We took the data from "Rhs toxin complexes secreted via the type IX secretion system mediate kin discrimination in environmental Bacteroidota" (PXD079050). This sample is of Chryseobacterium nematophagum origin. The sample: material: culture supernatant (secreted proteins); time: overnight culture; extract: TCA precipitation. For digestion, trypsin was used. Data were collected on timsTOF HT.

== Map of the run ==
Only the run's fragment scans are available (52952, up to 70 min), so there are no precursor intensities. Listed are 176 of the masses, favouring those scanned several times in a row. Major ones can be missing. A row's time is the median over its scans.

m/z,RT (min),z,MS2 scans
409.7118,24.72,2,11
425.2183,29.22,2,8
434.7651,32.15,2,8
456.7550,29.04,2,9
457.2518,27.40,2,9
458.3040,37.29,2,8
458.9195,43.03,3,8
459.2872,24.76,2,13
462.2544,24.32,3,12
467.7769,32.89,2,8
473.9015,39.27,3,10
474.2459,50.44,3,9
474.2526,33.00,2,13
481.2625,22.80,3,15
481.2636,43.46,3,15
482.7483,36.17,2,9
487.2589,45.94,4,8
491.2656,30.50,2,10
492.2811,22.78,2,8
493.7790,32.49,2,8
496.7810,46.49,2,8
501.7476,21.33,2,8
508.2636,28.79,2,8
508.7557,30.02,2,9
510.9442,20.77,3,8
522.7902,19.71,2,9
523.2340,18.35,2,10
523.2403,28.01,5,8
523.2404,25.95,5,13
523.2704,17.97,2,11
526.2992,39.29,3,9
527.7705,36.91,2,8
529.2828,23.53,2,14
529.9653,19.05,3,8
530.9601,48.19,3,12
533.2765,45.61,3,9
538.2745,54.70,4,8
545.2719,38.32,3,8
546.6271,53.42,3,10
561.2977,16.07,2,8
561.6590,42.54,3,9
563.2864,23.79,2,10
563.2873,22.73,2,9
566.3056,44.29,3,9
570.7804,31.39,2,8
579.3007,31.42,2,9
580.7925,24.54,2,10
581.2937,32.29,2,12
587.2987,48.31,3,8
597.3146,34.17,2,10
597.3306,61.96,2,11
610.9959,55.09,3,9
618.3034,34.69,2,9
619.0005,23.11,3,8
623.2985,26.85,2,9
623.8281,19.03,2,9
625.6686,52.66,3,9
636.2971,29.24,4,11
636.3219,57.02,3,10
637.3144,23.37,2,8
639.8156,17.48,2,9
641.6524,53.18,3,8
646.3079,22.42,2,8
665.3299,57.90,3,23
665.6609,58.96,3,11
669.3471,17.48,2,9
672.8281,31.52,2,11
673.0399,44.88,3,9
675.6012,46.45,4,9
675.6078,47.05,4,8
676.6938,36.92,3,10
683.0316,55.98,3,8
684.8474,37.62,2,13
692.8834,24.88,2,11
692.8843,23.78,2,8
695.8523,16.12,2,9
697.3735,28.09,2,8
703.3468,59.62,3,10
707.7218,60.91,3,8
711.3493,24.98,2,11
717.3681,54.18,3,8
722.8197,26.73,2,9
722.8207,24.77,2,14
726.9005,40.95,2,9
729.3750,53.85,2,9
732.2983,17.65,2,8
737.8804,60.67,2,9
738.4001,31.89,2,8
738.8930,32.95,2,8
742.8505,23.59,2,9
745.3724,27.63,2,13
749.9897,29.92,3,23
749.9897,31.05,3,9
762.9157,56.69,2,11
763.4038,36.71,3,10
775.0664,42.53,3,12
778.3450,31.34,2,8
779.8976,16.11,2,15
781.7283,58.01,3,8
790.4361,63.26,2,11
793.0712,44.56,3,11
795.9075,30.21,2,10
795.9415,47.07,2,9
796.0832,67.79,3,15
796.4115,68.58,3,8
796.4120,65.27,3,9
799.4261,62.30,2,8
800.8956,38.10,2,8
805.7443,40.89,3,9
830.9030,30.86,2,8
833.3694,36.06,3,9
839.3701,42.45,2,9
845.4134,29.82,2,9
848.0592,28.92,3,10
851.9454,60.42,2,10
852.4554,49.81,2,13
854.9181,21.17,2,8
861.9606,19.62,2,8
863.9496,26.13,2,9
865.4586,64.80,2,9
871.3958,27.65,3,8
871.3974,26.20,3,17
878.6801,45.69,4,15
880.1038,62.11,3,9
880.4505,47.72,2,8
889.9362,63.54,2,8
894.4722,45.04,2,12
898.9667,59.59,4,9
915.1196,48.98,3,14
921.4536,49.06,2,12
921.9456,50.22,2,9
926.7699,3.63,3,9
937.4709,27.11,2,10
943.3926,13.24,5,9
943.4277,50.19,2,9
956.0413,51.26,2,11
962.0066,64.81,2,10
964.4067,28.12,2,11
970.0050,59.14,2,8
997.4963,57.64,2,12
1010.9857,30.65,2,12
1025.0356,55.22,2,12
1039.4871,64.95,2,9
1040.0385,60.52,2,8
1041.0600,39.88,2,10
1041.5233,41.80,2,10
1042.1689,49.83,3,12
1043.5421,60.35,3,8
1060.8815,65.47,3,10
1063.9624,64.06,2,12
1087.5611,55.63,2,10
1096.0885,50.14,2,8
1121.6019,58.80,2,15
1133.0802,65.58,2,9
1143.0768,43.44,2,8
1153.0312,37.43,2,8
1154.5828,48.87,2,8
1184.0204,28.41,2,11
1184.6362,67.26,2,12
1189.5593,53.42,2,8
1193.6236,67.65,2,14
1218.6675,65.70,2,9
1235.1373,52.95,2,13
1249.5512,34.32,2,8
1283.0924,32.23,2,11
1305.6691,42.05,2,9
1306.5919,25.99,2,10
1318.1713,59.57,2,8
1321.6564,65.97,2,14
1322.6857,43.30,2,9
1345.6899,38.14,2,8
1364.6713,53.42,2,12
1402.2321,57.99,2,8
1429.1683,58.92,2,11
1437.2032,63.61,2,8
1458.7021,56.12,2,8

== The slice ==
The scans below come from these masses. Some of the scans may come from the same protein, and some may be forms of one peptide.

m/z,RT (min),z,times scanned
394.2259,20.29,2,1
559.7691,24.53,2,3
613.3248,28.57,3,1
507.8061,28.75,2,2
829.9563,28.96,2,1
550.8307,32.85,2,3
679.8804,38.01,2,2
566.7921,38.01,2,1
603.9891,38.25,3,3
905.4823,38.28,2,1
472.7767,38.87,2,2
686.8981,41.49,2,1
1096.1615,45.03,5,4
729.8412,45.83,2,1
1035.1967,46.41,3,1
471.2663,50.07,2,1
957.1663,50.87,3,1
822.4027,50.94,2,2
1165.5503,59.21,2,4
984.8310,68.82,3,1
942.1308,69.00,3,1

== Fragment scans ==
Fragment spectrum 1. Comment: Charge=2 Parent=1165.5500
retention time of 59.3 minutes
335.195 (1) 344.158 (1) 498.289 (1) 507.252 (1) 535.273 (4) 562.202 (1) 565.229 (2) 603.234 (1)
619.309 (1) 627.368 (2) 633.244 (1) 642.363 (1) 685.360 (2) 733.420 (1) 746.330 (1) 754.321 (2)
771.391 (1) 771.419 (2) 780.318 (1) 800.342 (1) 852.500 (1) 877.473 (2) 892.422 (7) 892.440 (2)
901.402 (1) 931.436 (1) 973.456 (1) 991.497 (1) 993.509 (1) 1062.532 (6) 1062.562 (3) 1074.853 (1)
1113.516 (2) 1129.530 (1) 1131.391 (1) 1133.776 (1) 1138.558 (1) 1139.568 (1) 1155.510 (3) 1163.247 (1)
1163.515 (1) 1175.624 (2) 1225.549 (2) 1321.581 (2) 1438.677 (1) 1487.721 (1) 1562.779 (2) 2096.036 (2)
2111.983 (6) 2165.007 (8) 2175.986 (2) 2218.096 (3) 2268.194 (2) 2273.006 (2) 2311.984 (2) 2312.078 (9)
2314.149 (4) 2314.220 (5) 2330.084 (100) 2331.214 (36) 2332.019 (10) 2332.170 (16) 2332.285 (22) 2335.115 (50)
Marked peaks: 335.195 [y3], 535.273 [y5], 892.422 [y8], 991.497 [y9], 1062.532 [y10], 1175.624 [y11], 2111.983 [y20], 1438.677 [b14], 633.244 [b7-H2O], 780.318 [b8-H2O], 1321.581 [b13-H2O], 2330.084 [p]
Candidate peptides:
1. AFC[Carbamidomethyl]GGASFDELLAVDELEASTK | 0.90

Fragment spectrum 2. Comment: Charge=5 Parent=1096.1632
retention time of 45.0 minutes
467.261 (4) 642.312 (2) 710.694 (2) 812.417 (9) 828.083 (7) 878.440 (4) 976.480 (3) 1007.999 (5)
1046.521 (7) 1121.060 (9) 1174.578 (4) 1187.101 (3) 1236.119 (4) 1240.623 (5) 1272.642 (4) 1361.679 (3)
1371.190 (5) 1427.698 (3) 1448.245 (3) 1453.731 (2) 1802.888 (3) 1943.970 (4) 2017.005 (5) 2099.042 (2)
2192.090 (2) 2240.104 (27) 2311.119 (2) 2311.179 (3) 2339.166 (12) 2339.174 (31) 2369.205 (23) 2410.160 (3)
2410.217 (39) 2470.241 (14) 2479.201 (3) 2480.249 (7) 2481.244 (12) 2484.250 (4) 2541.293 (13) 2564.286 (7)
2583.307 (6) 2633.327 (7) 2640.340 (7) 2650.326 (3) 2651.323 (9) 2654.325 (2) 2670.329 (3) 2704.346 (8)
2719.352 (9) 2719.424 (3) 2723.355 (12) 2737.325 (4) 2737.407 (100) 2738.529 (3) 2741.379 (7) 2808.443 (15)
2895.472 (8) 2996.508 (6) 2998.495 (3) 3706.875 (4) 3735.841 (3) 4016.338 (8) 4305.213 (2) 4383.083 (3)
Marked peaks: -
Candidate peptides: not identified

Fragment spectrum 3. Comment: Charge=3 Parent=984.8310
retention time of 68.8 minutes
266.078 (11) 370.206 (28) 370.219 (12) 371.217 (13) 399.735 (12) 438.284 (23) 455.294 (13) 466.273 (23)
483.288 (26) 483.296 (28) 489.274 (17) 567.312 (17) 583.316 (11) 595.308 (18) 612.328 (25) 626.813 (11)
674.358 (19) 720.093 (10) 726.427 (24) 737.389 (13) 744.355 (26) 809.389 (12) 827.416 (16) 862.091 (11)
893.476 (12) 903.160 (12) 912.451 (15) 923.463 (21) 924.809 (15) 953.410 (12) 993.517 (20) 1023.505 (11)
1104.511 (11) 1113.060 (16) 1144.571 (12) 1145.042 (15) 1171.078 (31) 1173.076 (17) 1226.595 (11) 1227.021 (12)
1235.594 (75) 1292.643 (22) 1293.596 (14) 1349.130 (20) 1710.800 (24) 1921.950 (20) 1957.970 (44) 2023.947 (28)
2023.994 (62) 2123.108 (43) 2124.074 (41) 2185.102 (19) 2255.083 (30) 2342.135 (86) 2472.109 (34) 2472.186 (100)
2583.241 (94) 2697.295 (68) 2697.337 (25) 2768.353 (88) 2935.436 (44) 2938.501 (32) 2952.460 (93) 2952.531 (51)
Marked peaks: 726.427 [y6], 626.813 [y10++], 1710.800 [y14], 912.451 [y15++], 2023.994 [y17], 2123.108 [y18], 1171.078 [y20++], 1235.594 [y21++], 2583.241 [y22], 2697.295 [y23], 2768.353 [y24], 370.206 [b4], 483.296 [b5], 612.328 [b6], 1226.595 [y21-H2O++], 466.273 [b5-NH3], 595.308 [b6-NH3], 455.294 [a5], 2952.460 [p]
Candidate peptides:
1. AIANIESMVTVIIDDDEYSFHLNSKK | 0.90

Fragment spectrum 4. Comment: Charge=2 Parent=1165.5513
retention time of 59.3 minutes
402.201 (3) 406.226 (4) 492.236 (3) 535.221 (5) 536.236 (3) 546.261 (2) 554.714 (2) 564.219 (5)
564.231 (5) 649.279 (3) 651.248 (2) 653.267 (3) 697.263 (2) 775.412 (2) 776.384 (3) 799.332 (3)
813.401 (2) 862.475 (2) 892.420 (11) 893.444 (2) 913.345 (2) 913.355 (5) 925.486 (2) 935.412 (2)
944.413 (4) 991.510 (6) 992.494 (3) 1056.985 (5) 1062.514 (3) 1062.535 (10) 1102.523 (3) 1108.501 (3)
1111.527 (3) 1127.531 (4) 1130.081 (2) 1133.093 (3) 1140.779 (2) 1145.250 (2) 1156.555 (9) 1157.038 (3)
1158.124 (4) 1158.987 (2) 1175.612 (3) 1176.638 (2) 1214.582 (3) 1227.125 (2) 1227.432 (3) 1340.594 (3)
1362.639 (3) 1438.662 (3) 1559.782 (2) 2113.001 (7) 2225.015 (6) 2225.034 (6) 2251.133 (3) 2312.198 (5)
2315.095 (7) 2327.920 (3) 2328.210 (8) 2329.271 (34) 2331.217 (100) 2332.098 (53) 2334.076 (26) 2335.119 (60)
The same precursor as scan 1 and at about the same time. Recurring here: scan 1's b14, y8, y9, y10 and y11.
Marked peaks: 406.226 [y4], 892.420 [y8], 991.510 [y9], 1062.535 [y10], 1175.612 [y11], 564.219 [b6], 651.248 [b7], 913.355 [b9], 1438.662 [b14], 1156.555 [p-H2O++], 1157.038 [p-NH3++]
Candidate peptides:
1. AFC[Carbamidomethyl]GGASFDELLAVDELEASTK | 0.90

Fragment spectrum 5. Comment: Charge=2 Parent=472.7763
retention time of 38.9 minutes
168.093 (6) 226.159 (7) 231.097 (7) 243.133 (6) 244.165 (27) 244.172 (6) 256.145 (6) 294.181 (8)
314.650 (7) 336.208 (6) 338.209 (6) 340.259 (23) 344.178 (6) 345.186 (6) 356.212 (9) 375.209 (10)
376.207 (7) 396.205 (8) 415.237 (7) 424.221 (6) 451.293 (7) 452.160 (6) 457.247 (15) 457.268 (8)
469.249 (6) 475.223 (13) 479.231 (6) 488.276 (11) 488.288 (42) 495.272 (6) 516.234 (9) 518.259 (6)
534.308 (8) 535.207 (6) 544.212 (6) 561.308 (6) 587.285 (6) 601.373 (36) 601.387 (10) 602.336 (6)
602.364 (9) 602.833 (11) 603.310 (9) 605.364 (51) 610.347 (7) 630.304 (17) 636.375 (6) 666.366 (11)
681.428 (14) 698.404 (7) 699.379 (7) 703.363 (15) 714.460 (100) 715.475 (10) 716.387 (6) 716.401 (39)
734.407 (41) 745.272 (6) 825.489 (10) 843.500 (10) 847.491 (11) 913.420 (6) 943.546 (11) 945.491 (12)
Marked peaks: 244.165 [y2], 375.209 [y3], 488.288 [y4], 601.373 [y5], 714.460 [y6], 843.500 [y7], 231.097 [b2], 344.178 [b3], 457.268 [b4], 825.489 [y7-H2O], 340.259 [internal III]
Candidate peptides:
1. TEIIIMPK | 0.99

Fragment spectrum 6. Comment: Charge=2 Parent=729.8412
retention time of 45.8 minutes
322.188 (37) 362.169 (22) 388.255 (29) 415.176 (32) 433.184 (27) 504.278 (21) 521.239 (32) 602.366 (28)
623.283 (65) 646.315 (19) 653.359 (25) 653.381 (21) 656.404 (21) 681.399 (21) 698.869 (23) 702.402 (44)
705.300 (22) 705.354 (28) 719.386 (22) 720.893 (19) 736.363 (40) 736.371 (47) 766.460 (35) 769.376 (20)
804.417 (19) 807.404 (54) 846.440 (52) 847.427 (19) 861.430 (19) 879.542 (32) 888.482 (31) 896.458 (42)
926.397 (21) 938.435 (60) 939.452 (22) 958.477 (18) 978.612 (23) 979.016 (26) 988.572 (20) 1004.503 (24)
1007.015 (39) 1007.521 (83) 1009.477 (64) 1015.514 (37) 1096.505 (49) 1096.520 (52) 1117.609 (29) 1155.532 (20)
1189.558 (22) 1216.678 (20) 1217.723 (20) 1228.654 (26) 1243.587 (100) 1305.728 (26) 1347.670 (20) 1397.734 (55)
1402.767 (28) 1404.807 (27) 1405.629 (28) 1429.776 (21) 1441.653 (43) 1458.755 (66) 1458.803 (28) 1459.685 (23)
Marked peaks: 322.188 [y2], 623.283 [y5], 736.363 [y6], 807.404 [y7], 938.435 [y8], 1009.477 [y9], 1096.505 [y10], 1243.587 [y11], 521.239 [b5], 705.300 [b7-H2O]
Candidate peptides:
1. SQFSAMAIDADFR | 0.99

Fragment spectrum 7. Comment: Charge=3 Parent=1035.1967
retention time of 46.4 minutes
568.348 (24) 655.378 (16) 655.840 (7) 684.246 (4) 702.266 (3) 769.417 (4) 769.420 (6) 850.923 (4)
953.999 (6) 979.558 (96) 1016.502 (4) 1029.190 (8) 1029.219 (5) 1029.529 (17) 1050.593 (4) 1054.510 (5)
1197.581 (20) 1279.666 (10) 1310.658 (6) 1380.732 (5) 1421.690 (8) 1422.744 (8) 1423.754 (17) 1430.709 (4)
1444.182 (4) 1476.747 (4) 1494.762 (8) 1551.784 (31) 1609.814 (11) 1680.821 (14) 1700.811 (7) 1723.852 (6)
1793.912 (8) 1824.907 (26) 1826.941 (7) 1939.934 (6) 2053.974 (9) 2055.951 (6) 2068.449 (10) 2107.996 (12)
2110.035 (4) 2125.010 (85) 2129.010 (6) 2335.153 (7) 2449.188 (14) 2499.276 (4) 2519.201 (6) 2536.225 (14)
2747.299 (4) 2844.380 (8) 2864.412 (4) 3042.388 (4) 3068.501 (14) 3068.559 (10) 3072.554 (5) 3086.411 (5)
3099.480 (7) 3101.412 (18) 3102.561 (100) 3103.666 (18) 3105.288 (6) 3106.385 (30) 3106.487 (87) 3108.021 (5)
Marked peaks: 568.348 [y5], 655.378 [y6], 769.420 [y7], 979.558 [y9], 1050.593 [y10], 1279.666 [y12], 1494.762 [y14], 1551.784 [y15], 1680.821 [y16], 1793.912 [y17], 953.999 [y18++], 2499.276 [y23], 1197.581 [b10], 1310.658 [b11], 655.840 [b11++], 1423.754 [b12], 1609.814 [b14], 1723.852 [b15], 1824.907 [b16], 1939.934 [b17], 2053.974 [b18], 2125.010 [b19], 2335.153 [b21], 2449.188 [b22], 2536.225 [b23], 2747.299 [b25], 1430.709 [b26++], 1476.747 [y14-H2O], 2107.996 [b19-NH3], 2519.201 [b23-NH3], 1421.690 [b26-H2O++], 1029.190 [p-H2O+++], 1029.529 [p-H2O+++ isotope]
Candidate peptides:
1. VINDYDKYSVLIEGNTDNAPLNSPNLPK | 0.99

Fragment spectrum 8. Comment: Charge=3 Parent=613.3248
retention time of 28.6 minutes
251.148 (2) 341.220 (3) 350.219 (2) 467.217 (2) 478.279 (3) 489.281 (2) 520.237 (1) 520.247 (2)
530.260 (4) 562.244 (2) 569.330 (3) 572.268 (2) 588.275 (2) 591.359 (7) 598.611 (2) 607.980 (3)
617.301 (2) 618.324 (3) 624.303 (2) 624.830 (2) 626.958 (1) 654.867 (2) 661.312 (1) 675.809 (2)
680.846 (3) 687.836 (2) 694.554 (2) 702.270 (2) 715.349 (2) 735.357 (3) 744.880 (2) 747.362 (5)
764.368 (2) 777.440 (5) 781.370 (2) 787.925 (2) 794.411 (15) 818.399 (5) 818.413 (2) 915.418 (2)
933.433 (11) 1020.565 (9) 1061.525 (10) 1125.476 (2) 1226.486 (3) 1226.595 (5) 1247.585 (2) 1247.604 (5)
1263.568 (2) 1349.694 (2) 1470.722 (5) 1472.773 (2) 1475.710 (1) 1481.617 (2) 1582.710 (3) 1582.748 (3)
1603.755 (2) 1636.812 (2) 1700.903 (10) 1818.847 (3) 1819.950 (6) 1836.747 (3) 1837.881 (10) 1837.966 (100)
Marked peaks: 489.281 [y4], 618.324 [y5], 747.362 [y6], 818.399 [y7], 933.433 [y8], 467.217 [y8++], 1061.525 [y9], 1247.604 [y10], 624.303 [y10++], 680.846 [y11++], 744.880 [y12++], 794.411 [y13++], 1700.903 [y14], 251.148 [b2], 350.219 [b3], 478.279 [b4], 591.359 [b5], 777.440 [b6], 1020.565 [b8], 1349.694 [b11], 915.418 [y8-H2O], 1470.722 [y12-H2O], 1837.966 [p], 341.220 [internal IVQ]
Candidate peptides:
1. HIVQIWKDAEEKGER | 0.99

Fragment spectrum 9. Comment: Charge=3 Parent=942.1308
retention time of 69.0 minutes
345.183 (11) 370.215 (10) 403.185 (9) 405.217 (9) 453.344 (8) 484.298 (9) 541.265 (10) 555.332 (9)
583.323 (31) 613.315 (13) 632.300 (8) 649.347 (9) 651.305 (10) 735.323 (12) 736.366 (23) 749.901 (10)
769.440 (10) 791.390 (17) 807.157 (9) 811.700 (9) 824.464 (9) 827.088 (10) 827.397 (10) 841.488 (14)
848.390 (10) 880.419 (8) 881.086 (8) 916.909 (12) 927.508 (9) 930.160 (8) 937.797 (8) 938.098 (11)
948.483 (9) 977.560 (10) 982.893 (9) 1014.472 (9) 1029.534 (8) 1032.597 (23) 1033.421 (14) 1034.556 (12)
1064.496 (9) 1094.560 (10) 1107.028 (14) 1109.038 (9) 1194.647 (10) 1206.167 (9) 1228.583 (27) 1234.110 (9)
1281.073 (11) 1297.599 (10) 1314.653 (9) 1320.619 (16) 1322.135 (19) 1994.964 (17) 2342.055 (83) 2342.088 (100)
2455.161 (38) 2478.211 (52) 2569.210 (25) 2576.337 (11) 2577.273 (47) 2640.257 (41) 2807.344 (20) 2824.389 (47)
Against scan 3, this peptide measures about 128.10 Da lighter. The peaks in common include scan 3's b4. Moved by the same mass, divided by the ion's charge: scan 3's y15++ to 848.390 (y14++ here), y20++ to 1107.028 (y19++ here), y22 to 2455.161 (y21 here), y23 to 2569.210 (y22 here), y24 to 2640.257 (y23 here).
Marked peaks: 735.323 [y12++], 848.390 [y14++], 1994.964 [y17], 1107.028 [y19++], 2342.088 [y20], 2455.161 [y21], 2569.210 [y22], 2640.257 [y23], 1320.619 [y23++], 370.215 [b4]
Candidate peptides:
1. AIANIESMVTVIIDDDEYSFHLNSK | 0.90

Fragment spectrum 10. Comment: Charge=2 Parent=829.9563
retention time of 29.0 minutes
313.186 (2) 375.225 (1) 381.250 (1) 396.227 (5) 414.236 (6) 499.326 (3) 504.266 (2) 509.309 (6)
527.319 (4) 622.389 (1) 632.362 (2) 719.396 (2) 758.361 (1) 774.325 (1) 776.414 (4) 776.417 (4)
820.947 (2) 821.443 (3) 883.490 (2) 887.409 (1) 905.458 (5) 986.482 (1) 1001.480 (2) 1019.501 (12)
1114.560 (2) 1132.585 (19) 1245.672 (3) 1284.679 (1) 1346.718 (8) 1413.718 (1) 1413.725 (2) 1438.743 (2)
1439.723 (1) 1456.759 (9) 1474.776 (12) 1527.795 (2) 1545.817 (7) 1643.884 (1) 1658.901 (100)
Marked peaks: 375.225 [y3], 504.266 [y4], 632.362 [y5], 719.396 [y6], 776.414 [y7], 905.458 [y8], 1019.501 [y9], 1132.585 [y10], 1245.672 [y11], 1346.718 [y12], 1474.776 [y13], 1545.817 [y14], 313.186 [b3], 414.236 [b4], 527.319 [b5], 883.490 [b8], 1284.679 [b12], 1413.725 [b13], 1456.759 [y13-H2O], 1527.795 [y14-H2O], 396.227 [b4-H2O], 509.309 [b5-H2O], 622.389 [b6-H2O], 499.326 [a5], 820.947 [p-H2O++], 821.443 [p-NH3++], 1658.901 [p]
Candidate peptides:
1. LAQTILNEGSKEEVK | 0.99

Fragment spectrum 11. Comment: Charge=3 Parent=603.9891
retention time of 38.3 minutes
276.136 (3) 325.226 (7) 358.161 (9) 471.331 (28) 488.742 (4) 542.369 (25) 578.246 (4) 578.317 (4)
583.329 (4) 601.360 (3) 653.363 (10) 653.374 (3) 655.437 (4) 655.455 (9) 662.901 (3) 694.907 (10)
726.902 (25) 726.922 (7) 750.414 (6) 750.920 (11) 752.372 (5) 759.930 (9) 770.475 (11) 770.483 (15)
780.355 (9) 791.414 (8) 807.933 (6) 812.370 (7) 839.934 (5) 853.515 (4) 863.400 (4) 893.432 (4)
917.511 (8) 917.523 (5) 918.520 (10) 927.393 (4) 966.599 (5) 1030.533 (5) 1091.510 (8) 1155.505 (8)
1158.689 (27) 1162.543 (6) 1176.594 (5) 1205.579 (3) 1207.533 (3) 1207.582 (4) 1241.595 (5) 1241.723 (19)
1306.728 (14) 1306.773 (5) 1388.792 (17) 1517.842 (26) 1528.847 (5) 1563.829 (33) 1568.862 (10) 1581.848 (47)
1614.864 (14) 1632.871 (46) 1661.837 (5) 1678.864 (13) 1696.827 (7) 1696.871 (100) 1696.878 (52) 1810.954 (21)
Marked peaks: 471.331 [y4], 542.369 [y5], 655.455 [y6], 770.475 [y7], 917.511 [y8], 1158.689 [y10], 653.363 [y11++], 726.902 [y12++], 1581.848 [y13], 791.414 [y13++], 1696.871 [y14], 358.161 [b3], 780.355 [b6], 893.432 [b7], 1155.505 [b9], 578.246 [b9++], 853.515 [y8-CH4SO], 966.599 [y9-CH4SO], 1241.723 [y11-CH4SO], 1388.792 [y12-CH4SO], 1517.842 [y13-CH4SO], 1563.829 [y13-H2O], 1632.871 [y14-CH4SO], 1678.864 [y14-H2O], 839.934 [y14-H2O++], 1091.510 [b9-CH4SO], 276.136 [internal M[Oxidation]K]
Candidate peptides:
1. LDEFM[Oxidation]KLM[Oxidation]DIAPVKK | 0.99

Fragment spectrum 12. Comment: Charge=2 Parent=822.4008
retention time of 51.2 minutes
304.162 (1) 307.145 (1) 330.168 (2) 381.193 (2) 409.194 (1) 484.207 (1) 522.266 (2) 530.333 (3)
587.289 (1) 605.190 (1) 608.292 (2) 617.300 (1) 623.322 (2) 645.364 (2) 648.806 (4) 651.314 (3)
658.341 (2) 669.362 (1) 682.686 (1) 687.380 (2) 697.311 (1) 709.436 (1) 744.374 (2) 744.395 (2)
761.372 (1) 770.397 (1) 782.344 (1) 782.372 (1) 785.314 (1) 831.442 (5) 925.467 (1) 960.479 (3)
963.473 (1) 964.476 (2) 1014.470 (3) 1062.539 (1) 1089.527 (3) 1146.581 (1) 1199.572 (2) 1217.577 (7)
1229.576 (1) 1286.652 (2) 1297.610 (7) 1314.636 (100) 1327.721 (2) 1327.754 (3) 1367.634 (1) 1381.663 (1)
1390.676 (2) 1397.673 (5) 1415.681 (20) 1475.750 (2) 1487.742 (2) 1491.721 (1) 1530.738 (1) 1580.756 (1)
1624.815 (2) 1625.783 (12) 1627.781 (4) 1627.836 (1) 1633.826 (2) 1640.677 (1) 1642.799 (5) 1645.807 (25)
Marked peaks: 304.162 [y2], 530.333 [y4], 645.364 [y5], 831.442 [y6], 960.479 [y7], 1089.527 [y8], 1217.577 [y9], 1314.636 [y10], 1415.681 [y11], 330.168 [b3], 1199.572 [y9-H2O], 1297.610 [y10-NH3], 648.806 [y10-H2O++], 1397.673 [y11-H2O], 484.207 [internal PQEE], 785.314 [internal PQEEWD]
Candidate peptides:
1. DLTPQEEWDLLER | 0.99

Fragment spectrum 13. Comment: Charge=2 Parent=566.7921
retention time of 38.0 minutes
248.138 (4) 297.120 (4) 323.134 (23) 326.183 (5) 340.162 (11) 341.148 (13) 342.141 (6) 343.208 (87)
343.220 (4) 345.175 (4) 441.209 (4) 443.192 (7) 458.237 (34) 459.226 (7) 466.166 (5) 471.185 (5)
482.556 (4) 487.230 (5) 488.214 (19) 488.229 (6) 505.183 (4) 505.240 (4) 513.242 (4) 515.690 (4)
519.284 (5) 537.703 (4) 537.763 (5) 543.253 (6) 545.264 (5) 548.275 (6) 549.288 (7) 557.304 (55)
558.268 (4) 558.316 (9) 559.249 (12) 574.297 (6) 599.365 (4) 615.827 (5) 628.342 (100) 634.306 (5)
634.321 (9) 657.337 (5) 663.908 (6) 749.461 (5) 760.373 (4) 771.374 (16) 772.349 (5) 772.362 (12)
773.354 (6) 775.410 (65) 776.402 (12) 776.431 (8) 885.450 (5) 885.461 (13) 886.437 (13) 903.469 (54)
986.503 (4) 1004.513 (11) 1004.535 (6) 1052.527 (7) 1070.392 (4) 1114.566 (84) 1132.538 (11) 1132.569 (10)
Marked peaks: 343.208 [y3], 458.237 [y4], 557.304 [y5], 628.342 [y6], 775.410 [y7], 903.469 [y8], 1004.513 [y9], 505.240 [b4], 326.183 [y3-NH3], 441.209 [y4-NH3], 885.461 [y8-H2O], 886.437 [y8-NH3], 986.503 [y9-H2O], 340.162 [b3-H2O], 341.148 [b3-NH3], 487.230 [b4-H2O], 488.214 [b4-NH3], 559.249 [b5-NH3], 657.337 [b6-H2O], 772.362 [b7-H2O], 773.354 [b7-NH3], 1132.569 [p]
Candidate peptides:
1. QTQFAVDPAR | 0.99

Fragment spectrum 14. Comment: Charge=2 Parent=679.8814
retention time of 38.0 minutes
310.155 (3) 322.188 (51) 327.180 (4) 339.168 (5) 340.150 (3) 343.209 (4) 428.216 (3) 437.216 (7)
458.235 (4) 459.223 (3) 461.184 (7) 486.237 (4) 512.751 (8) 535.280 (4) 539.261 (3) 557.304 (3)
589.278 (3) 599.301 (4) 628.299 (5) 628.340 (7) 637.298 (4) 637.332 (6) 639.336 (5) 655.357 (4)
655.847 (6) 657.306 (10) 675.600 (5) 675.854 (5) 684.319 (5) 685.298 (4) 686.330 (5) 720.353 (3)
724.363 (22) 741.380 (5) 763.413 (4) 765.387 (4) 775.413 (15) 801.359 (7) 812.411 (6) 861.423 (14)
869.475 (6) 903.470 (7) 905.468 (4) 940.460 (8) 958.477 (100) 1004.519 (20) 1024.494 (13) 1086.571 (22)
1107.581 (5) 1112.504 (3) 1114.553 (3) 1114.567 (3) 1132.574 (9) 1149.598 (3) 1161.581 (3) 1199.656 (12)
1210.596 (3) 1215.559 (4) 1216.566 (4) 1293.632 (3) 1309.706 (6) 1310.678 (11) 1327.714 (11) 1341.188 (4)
Compared with scan 13, the neutral mass is about 226.18 Da heavier. The peaks in common include that scan's y3, y4, y5, y6, y7, y8 and y9.
Marked peaks: 343.209 [y3], 458.235 [y4], 557.304 [y5], 628.340 [y6], 775.413 [y7], 903.470 [y8], 1004.519 [y9], 1132.574 [y10], 1114.567 [y10-H2O]
Candidate peptides:
1. ILQTQFAVDPAR | 0.90

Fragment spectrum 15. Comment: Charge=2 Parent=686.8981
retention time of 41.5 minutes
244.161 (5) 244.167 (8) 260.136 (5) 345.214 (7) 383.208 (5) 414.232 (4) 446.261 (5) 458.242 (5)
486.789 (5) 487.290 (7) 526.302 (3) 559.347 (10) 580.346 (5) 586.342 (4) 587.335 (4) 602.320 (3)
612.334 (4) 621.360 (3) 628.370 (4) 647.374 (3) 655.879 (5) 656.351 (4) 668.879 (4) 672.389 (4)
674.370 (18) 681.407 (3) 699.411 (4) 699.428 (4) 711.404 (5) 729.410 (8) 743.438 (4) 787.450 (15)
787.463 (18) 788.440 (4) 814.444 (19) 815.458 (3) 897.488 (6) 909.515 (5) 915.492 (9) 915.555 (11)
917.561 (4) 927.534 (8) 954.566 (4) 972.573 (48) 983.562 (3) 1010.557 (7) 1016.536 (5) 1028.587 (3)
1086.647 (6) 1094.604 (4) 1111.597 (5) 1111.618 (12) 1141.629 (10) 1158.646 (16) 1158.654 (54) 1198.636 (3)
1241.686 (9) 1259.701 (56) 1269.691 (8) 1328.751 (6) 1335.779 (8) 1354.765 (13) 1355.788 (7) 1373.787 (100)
Marked peaks: 244.167 [y2], 345.214 [y3], 446.261 [y4], 559.347 [y5], 674.370 [y6], 787.450 [y7], 915.555 [y8], 972.573 [y9], 486.789 [y9++], 1158.654 [y10], 1259.701 [y11], 458.242 [b4], 586.342 [b5], 699.411 [b6], 814.444 [b7], 927.534 [b8], 1028.587 [b9], 954.566 [y9-H2O], 1141.629 [y10-NH3], 1241.686 [y11-H2O], 621.360 [y11-H2O++], 383.208 [b3-H2O], 681.407 [b6-H2O], 909.515 [b8-H2O], 1010.557 [b9-H2O], 1111.618 [b10-H2O], 414.232 [internal GKLD]
Candidate peptides:
1. ITWGKLDITTPK | 0.99

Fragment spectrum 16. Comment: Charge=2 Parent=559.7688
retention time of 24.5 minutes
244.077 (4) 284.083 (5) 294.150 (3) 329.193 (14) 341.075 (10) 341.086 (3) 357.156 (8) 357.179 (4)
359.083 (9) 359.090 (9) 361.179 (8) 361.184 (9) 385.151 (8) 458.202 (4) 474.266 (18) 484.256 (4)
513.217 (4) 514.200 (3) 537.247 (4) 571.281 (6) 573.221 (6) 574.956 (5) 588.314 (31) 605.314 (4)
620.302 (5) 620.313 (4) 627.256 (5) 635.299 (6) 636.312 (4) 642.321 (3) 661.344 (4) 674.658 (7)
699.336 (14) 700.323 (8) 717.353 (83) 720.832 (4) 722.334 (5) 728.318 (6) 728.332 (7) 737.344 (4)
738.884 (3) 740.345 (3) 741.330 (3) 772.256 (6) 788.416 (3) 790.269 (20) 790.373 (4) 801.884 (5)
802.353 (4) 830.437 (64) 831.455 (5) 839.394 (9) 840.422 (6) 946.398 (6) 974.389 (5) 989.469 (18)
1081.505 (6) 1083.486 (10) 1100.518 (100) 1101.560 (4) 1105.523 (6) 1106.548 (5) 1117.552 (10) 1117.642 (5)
Marked peaks: 361.184 [y3], 474.266 [y4], 588.314 [y5], 717.353 [y6], 830.437 [y7], 571.281 [y5-NH3], 699.336 [y6-H2O], 700.323 [y6-NH3], 385.151 [b3-NH3], 513.217 [b4-H2O], 514.200 [b4-NH3], 627.256 [b5-H2O], 740.345 [b6-H2O], 741.330 [b6-NH3], 357.179 [internal IEN]
Candidate peptides:
1. QC[Carbamidomethyl]IENIGER | 0.99

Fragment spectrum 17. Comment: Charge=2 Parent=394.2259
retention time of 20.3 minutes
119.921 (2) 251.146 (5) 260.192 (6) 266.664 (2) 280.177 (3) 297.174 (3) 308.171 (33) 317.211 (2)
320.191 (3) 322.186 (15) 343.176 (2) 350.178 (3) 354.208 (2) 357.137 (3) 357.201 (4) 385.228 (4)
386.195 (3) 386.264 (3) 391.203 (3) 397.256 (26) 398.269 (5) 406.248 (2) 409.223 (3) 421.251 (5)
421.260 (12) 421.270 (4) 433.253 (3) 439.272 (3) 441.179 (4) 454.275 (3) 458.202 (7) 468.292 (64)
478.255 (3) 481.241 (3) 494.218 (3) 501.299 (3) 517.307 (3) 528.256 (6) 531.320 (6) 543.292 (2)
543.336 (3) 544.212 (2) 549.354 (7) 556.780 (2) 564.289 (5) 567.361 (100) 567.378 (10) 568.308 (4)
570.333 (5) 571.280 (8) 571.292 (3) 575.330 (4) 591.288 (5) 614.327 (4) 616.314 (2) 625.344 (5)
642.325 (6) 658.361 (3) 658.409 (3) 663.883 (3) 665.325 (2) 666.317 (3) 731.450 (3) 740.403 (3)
Marked peaks: 397.256 [y3], 468.292 [y4], 567.361 [y5], 528.256 [b5], 357.201 [y6-NH3++], 308.171 [internal VAH], 322.186 [internal AHL]
Candidate peptides:
1. GYVAHLK | 0.95

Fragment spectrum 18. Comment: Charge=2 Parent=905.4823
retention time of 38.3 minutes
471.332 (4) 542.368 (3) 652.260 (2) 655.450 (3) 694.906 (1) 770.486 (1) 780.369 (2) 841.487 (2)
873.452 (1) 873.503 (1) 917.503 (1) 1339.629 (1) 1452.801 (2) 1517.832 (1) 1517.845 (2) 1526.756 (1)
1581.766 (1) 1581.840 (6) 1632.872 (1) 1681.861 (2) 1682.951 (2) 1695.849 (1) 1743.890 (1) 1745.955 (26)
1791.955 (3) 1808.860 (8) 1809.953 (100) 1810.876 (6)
Same neutral mass as scan 11, at another charge and at about the same time. The peaks in common include scan 11's b6, y4, y5, y6, y7, y8 and y13.
Marked peaks: 471.332 [y4], 542.368 [y5], 655.450 [y6], 770.486 [y7], 917.503 [y8], 1452.801 [y12], 1581.840 [y13], 652.260 [b5], 780.369 [b6], 1339.629 [b11], 1517.845 [y13-CH4SO], 1632.872 [y14-CH4SO], 1809.953 [p]
Candidate peptides:
1. LDEFM[Oxidation]KLM[Oxidation]DIAPVKK | 0.90

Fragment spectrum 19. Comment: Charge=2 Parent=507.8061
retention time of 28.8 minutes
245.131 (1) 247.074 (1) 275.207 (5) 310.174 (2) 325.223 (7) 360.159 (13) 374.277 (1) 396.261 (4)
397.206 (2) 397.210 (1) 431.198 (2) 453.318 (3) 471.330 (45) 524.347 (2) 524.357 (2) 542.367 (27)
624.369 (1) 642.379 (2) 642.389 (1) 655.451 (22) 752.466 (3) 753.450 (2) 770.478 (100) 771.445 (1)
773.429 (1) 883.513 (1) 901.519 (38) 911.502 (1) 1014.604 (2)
Relative to scan 11, the neutral mass is about 795.35 Da lighter. The peaks in common include scan 11's y4, y5, y6 and y7. Moved by the same mass: scan 11's b9 to 360.159 (b3 here), y14 to 901.519 (y8 here).
Marked peaks: 275.207 [y2], 374.277 [y3], 471.330 [y4], 542.367 [y5], 655.451 [y6], 770.478 [y7], 901.519 [y8], 245.131 [b2], 360.159 [b3], 453.318 [y4-H2O], 752.466 [y7-H2O], 753.450 [y7-NH3], 883.513 [y8-H2O], 1014.604 [p], 247.074 [internal MD], 325.223 [internal PVK], 396.261 [internal APVK], 397.210 [internal DIAP], 431.198 [internal MDIA]
Candidate peptides:
1. LMDIAPVKK | 0.99

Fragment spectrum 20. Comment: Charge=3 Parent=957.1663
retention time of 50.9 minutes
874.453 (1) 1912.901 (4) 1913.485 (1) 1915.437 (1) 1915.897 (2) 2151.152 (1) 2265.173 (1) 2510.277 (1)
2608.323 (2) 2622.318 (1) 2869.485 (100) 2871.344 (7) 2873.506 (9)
Marked peaks: -
Candidate peptides: no peptide assigned

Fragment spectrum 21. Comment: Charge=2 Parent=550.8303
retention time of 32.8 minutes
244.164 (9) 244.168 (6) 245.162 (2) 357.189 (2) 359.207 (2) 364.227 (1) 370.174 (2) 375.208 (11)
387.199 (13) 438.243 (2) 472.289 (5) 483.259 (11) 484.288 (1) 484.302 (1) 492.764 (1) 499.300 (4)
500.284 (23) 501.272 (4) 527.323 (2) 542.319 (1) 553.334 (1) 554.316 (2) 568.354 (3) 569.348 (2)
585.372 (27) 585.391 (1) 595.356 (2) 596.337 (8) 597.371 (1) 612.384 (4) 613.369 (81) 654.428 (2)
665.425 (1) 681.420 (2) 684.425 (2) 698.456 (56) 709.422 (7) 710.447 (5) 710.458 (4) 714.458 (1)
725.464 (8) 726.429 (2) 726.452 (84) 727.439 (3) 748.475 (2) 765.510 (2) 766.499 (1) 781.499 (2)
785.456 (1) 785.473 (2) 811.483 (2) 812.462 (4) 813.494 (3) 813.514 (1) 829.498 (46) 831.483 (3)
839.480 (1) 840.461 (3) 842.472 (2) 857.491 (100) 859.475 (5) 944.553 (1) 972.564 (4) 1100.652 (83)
Compared with scan 5, the neutral mass is about 156.11 Da heavier. The peaks in common include scan 5's y2, y3 and y6. Shifted by that mass: scan 5's b2 to 387.199 (b3 here), b3 to 500.284 (b4 here), b4 to 613.369 (b5 here).
Marked peaks: 244.164 [y2], 375.208 [y3], 714.458 [y6], 944.553 [y8], 387.199 [b3], 500.284 [b4], 613.369 [b5], 726.452 [b6], 857.491 [b7], 370.174 [b3-NH3], 483.259 [b4-NH3], 595.356 [b5-H2O], 596.337 [b5-NH3], 709.422 [b6-NH3], 839.480 [b7-H2O], 840.461 [b7-NH3], 359.207 [a3], 472.289 [a4], 585.372 [a5], 698.456 [a6], 829.498 [a7], 542.319 [p-NH3++], 1100.652 [p]
Candidate peptides:
1. RTEIIIMPK | 0.99

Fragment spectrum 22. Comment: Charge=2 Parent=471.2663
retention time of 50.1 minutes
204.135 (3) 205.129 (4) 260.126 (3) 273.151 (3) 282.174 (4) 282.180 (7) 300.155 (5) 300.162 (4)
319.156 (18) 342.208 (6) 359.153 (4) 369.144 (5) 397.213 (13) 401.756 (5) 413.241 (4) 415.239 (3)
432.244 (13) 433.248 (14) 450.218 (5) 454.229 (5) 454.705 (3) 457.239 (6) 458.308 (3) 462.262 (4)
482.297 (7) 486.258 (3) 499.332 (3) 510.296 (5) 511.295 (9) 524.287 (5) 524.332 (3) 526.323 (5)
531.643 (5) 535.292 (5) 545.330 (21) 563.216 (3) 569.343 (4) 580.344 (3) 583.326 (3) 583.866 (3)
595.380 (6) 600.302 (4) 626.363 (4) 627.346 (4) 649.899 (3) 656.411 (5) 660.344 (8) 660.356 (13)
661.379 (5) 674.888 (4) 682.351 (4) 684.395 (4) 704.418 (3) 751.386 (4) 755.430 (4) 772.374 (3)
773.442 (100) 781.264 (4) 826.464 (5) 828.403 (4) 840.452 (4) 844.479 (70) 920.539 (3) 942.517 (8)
Marked peaks: 204.135 [y2], 319.156 [y3], 432.244 [y4], 545.330 [y5], 660.356 [y6], 773.442 [y7], 844.479 [y8], 282.180 [b3], 397.213 [b4], 510.296 [b5], 755.430 [y7-H2O], 826.464 [y8-H2O], 482.297 [a5], 462.262 [p-H2O++], 300.155 [internal AID], 413.241 [internal AIDI]
Candidate peptides:
1. PAIDIIDGK | 0.99

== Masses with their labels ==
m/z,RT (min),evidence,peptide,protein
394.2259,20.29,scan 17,GYVAHLK,Deoxyhypusine synthase (A0A3M7L6Z5)
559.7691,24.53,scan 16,QC[Carbamidomethyl]IENIGER,OmpA-like domain-containing protein (A0A3M7L6L2)
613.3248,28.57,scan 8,HIVQIWKDAEEKGER,Deoxyhypusine synthase (A0A3M7L6Z5)
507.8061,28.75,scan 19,LMDIAPVKK,OmpA-like domain-containing protein (A0A3M7L6L2)
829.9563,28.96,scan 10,LAQTILNEGSKEEVK,Enoyl-CoA hydratase/isomerase family protein (A0A3M7LEP0)
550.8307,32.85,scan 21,RTEIIIMPK,OmpA-like domain-containing protein (A0A3M7L6L2)
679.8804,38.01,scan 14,ILQTQFAVDPAR,OmpA-like domain-containing protein (A0A3M7L6L2)
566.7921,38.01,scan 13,QTQFAVDPAR,OmpA-like domain-containing protein (A0A3M7L6L2)
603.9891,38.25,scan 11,LDEFM[Oxidation]KLM[Oxidation]DIAPVKK,OmpA-like domain-containing protein (A0A3M7L6L2)
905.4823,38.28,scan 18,LDEFM[Oxidation]KLM[Oxidation]DIAPVKK,OmpA-like domain-containing protein (A0A3M7L6L2)
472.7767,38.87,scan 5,TEIIIMPK,OmpA-like domain-containing protein (A0A3M7L6L2)
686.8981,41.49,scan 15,ITWGKLDITTPK,Deoxyhypusine synthase (A0A3M7L6Z5)
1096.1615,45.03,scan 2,unlabelled,-
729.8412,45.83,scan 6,SQFSAMAIDADFR,Enoyl-CoA hydratase/isomerase family protein (A0A3M7LEP0)
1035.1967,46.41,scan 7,VINDYDKYSVLIEGNTDNAPLNSPNLPK,OmpA-like domain-containing protein (A0A3M7L6L2)
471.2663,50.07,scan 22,PAIDIIDGK,hisA
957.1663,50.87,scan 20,unlabelled,-
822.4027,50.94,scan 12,DLTPQEEWDLLER,Deoxyhypusine synthase (A0A3M7L6Z5)
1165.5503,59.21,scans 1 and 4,AFC[Carbamidomethyl]GGASFDELLAVDELEASTK,Enoyl-CoA hydratase/isomerase family protein (A0A3M7LEP0)
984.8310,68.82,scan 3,AIANIESMVTVIIDDDEYSFHLNSKK,Phenylacetate-CoA oxygenase (A0A3M7LFX2)
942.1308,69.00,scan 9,AIANIESMVTVIIDDDEYSFHLNSK,Phenylacetate-CoA oxygenase (A0A3M7LFX2)

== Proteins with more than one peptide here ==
- Scans 1, 4, 6 and 10: 3 peptides of Enoyl-CoA hydratase/isomerase family protein (D1632_04630, A0A3M7LEP0). These scans cover residues 34-48, 59-80 and 154-166 of its 254 residues.
- Scans 3 and 9: 2 peptides of Phenylacetate-CoA oxygenase (D1632_04555, A0A3M7LFX2). These scans cover residues 265-290 of its 361 residues.
- Scans 5, 7, 11, 13, 14, 16, 18, 19 and 21: 8 peptides of OmpA-like domain-containing protein (D1632_17665, A0A3M7L6L2). These scans cover residues 34-42, 175-202, 218-229 and 255-278 of its 278 residues.
- Scans 8, 12, 15 and 17: 4 peptides of Deoxyhypusine synthase (D1632_16825, A0A3M7L6Z5). These scans cover residues 27-33, 95-107, 129-143 and 291-302 of its 324 residues.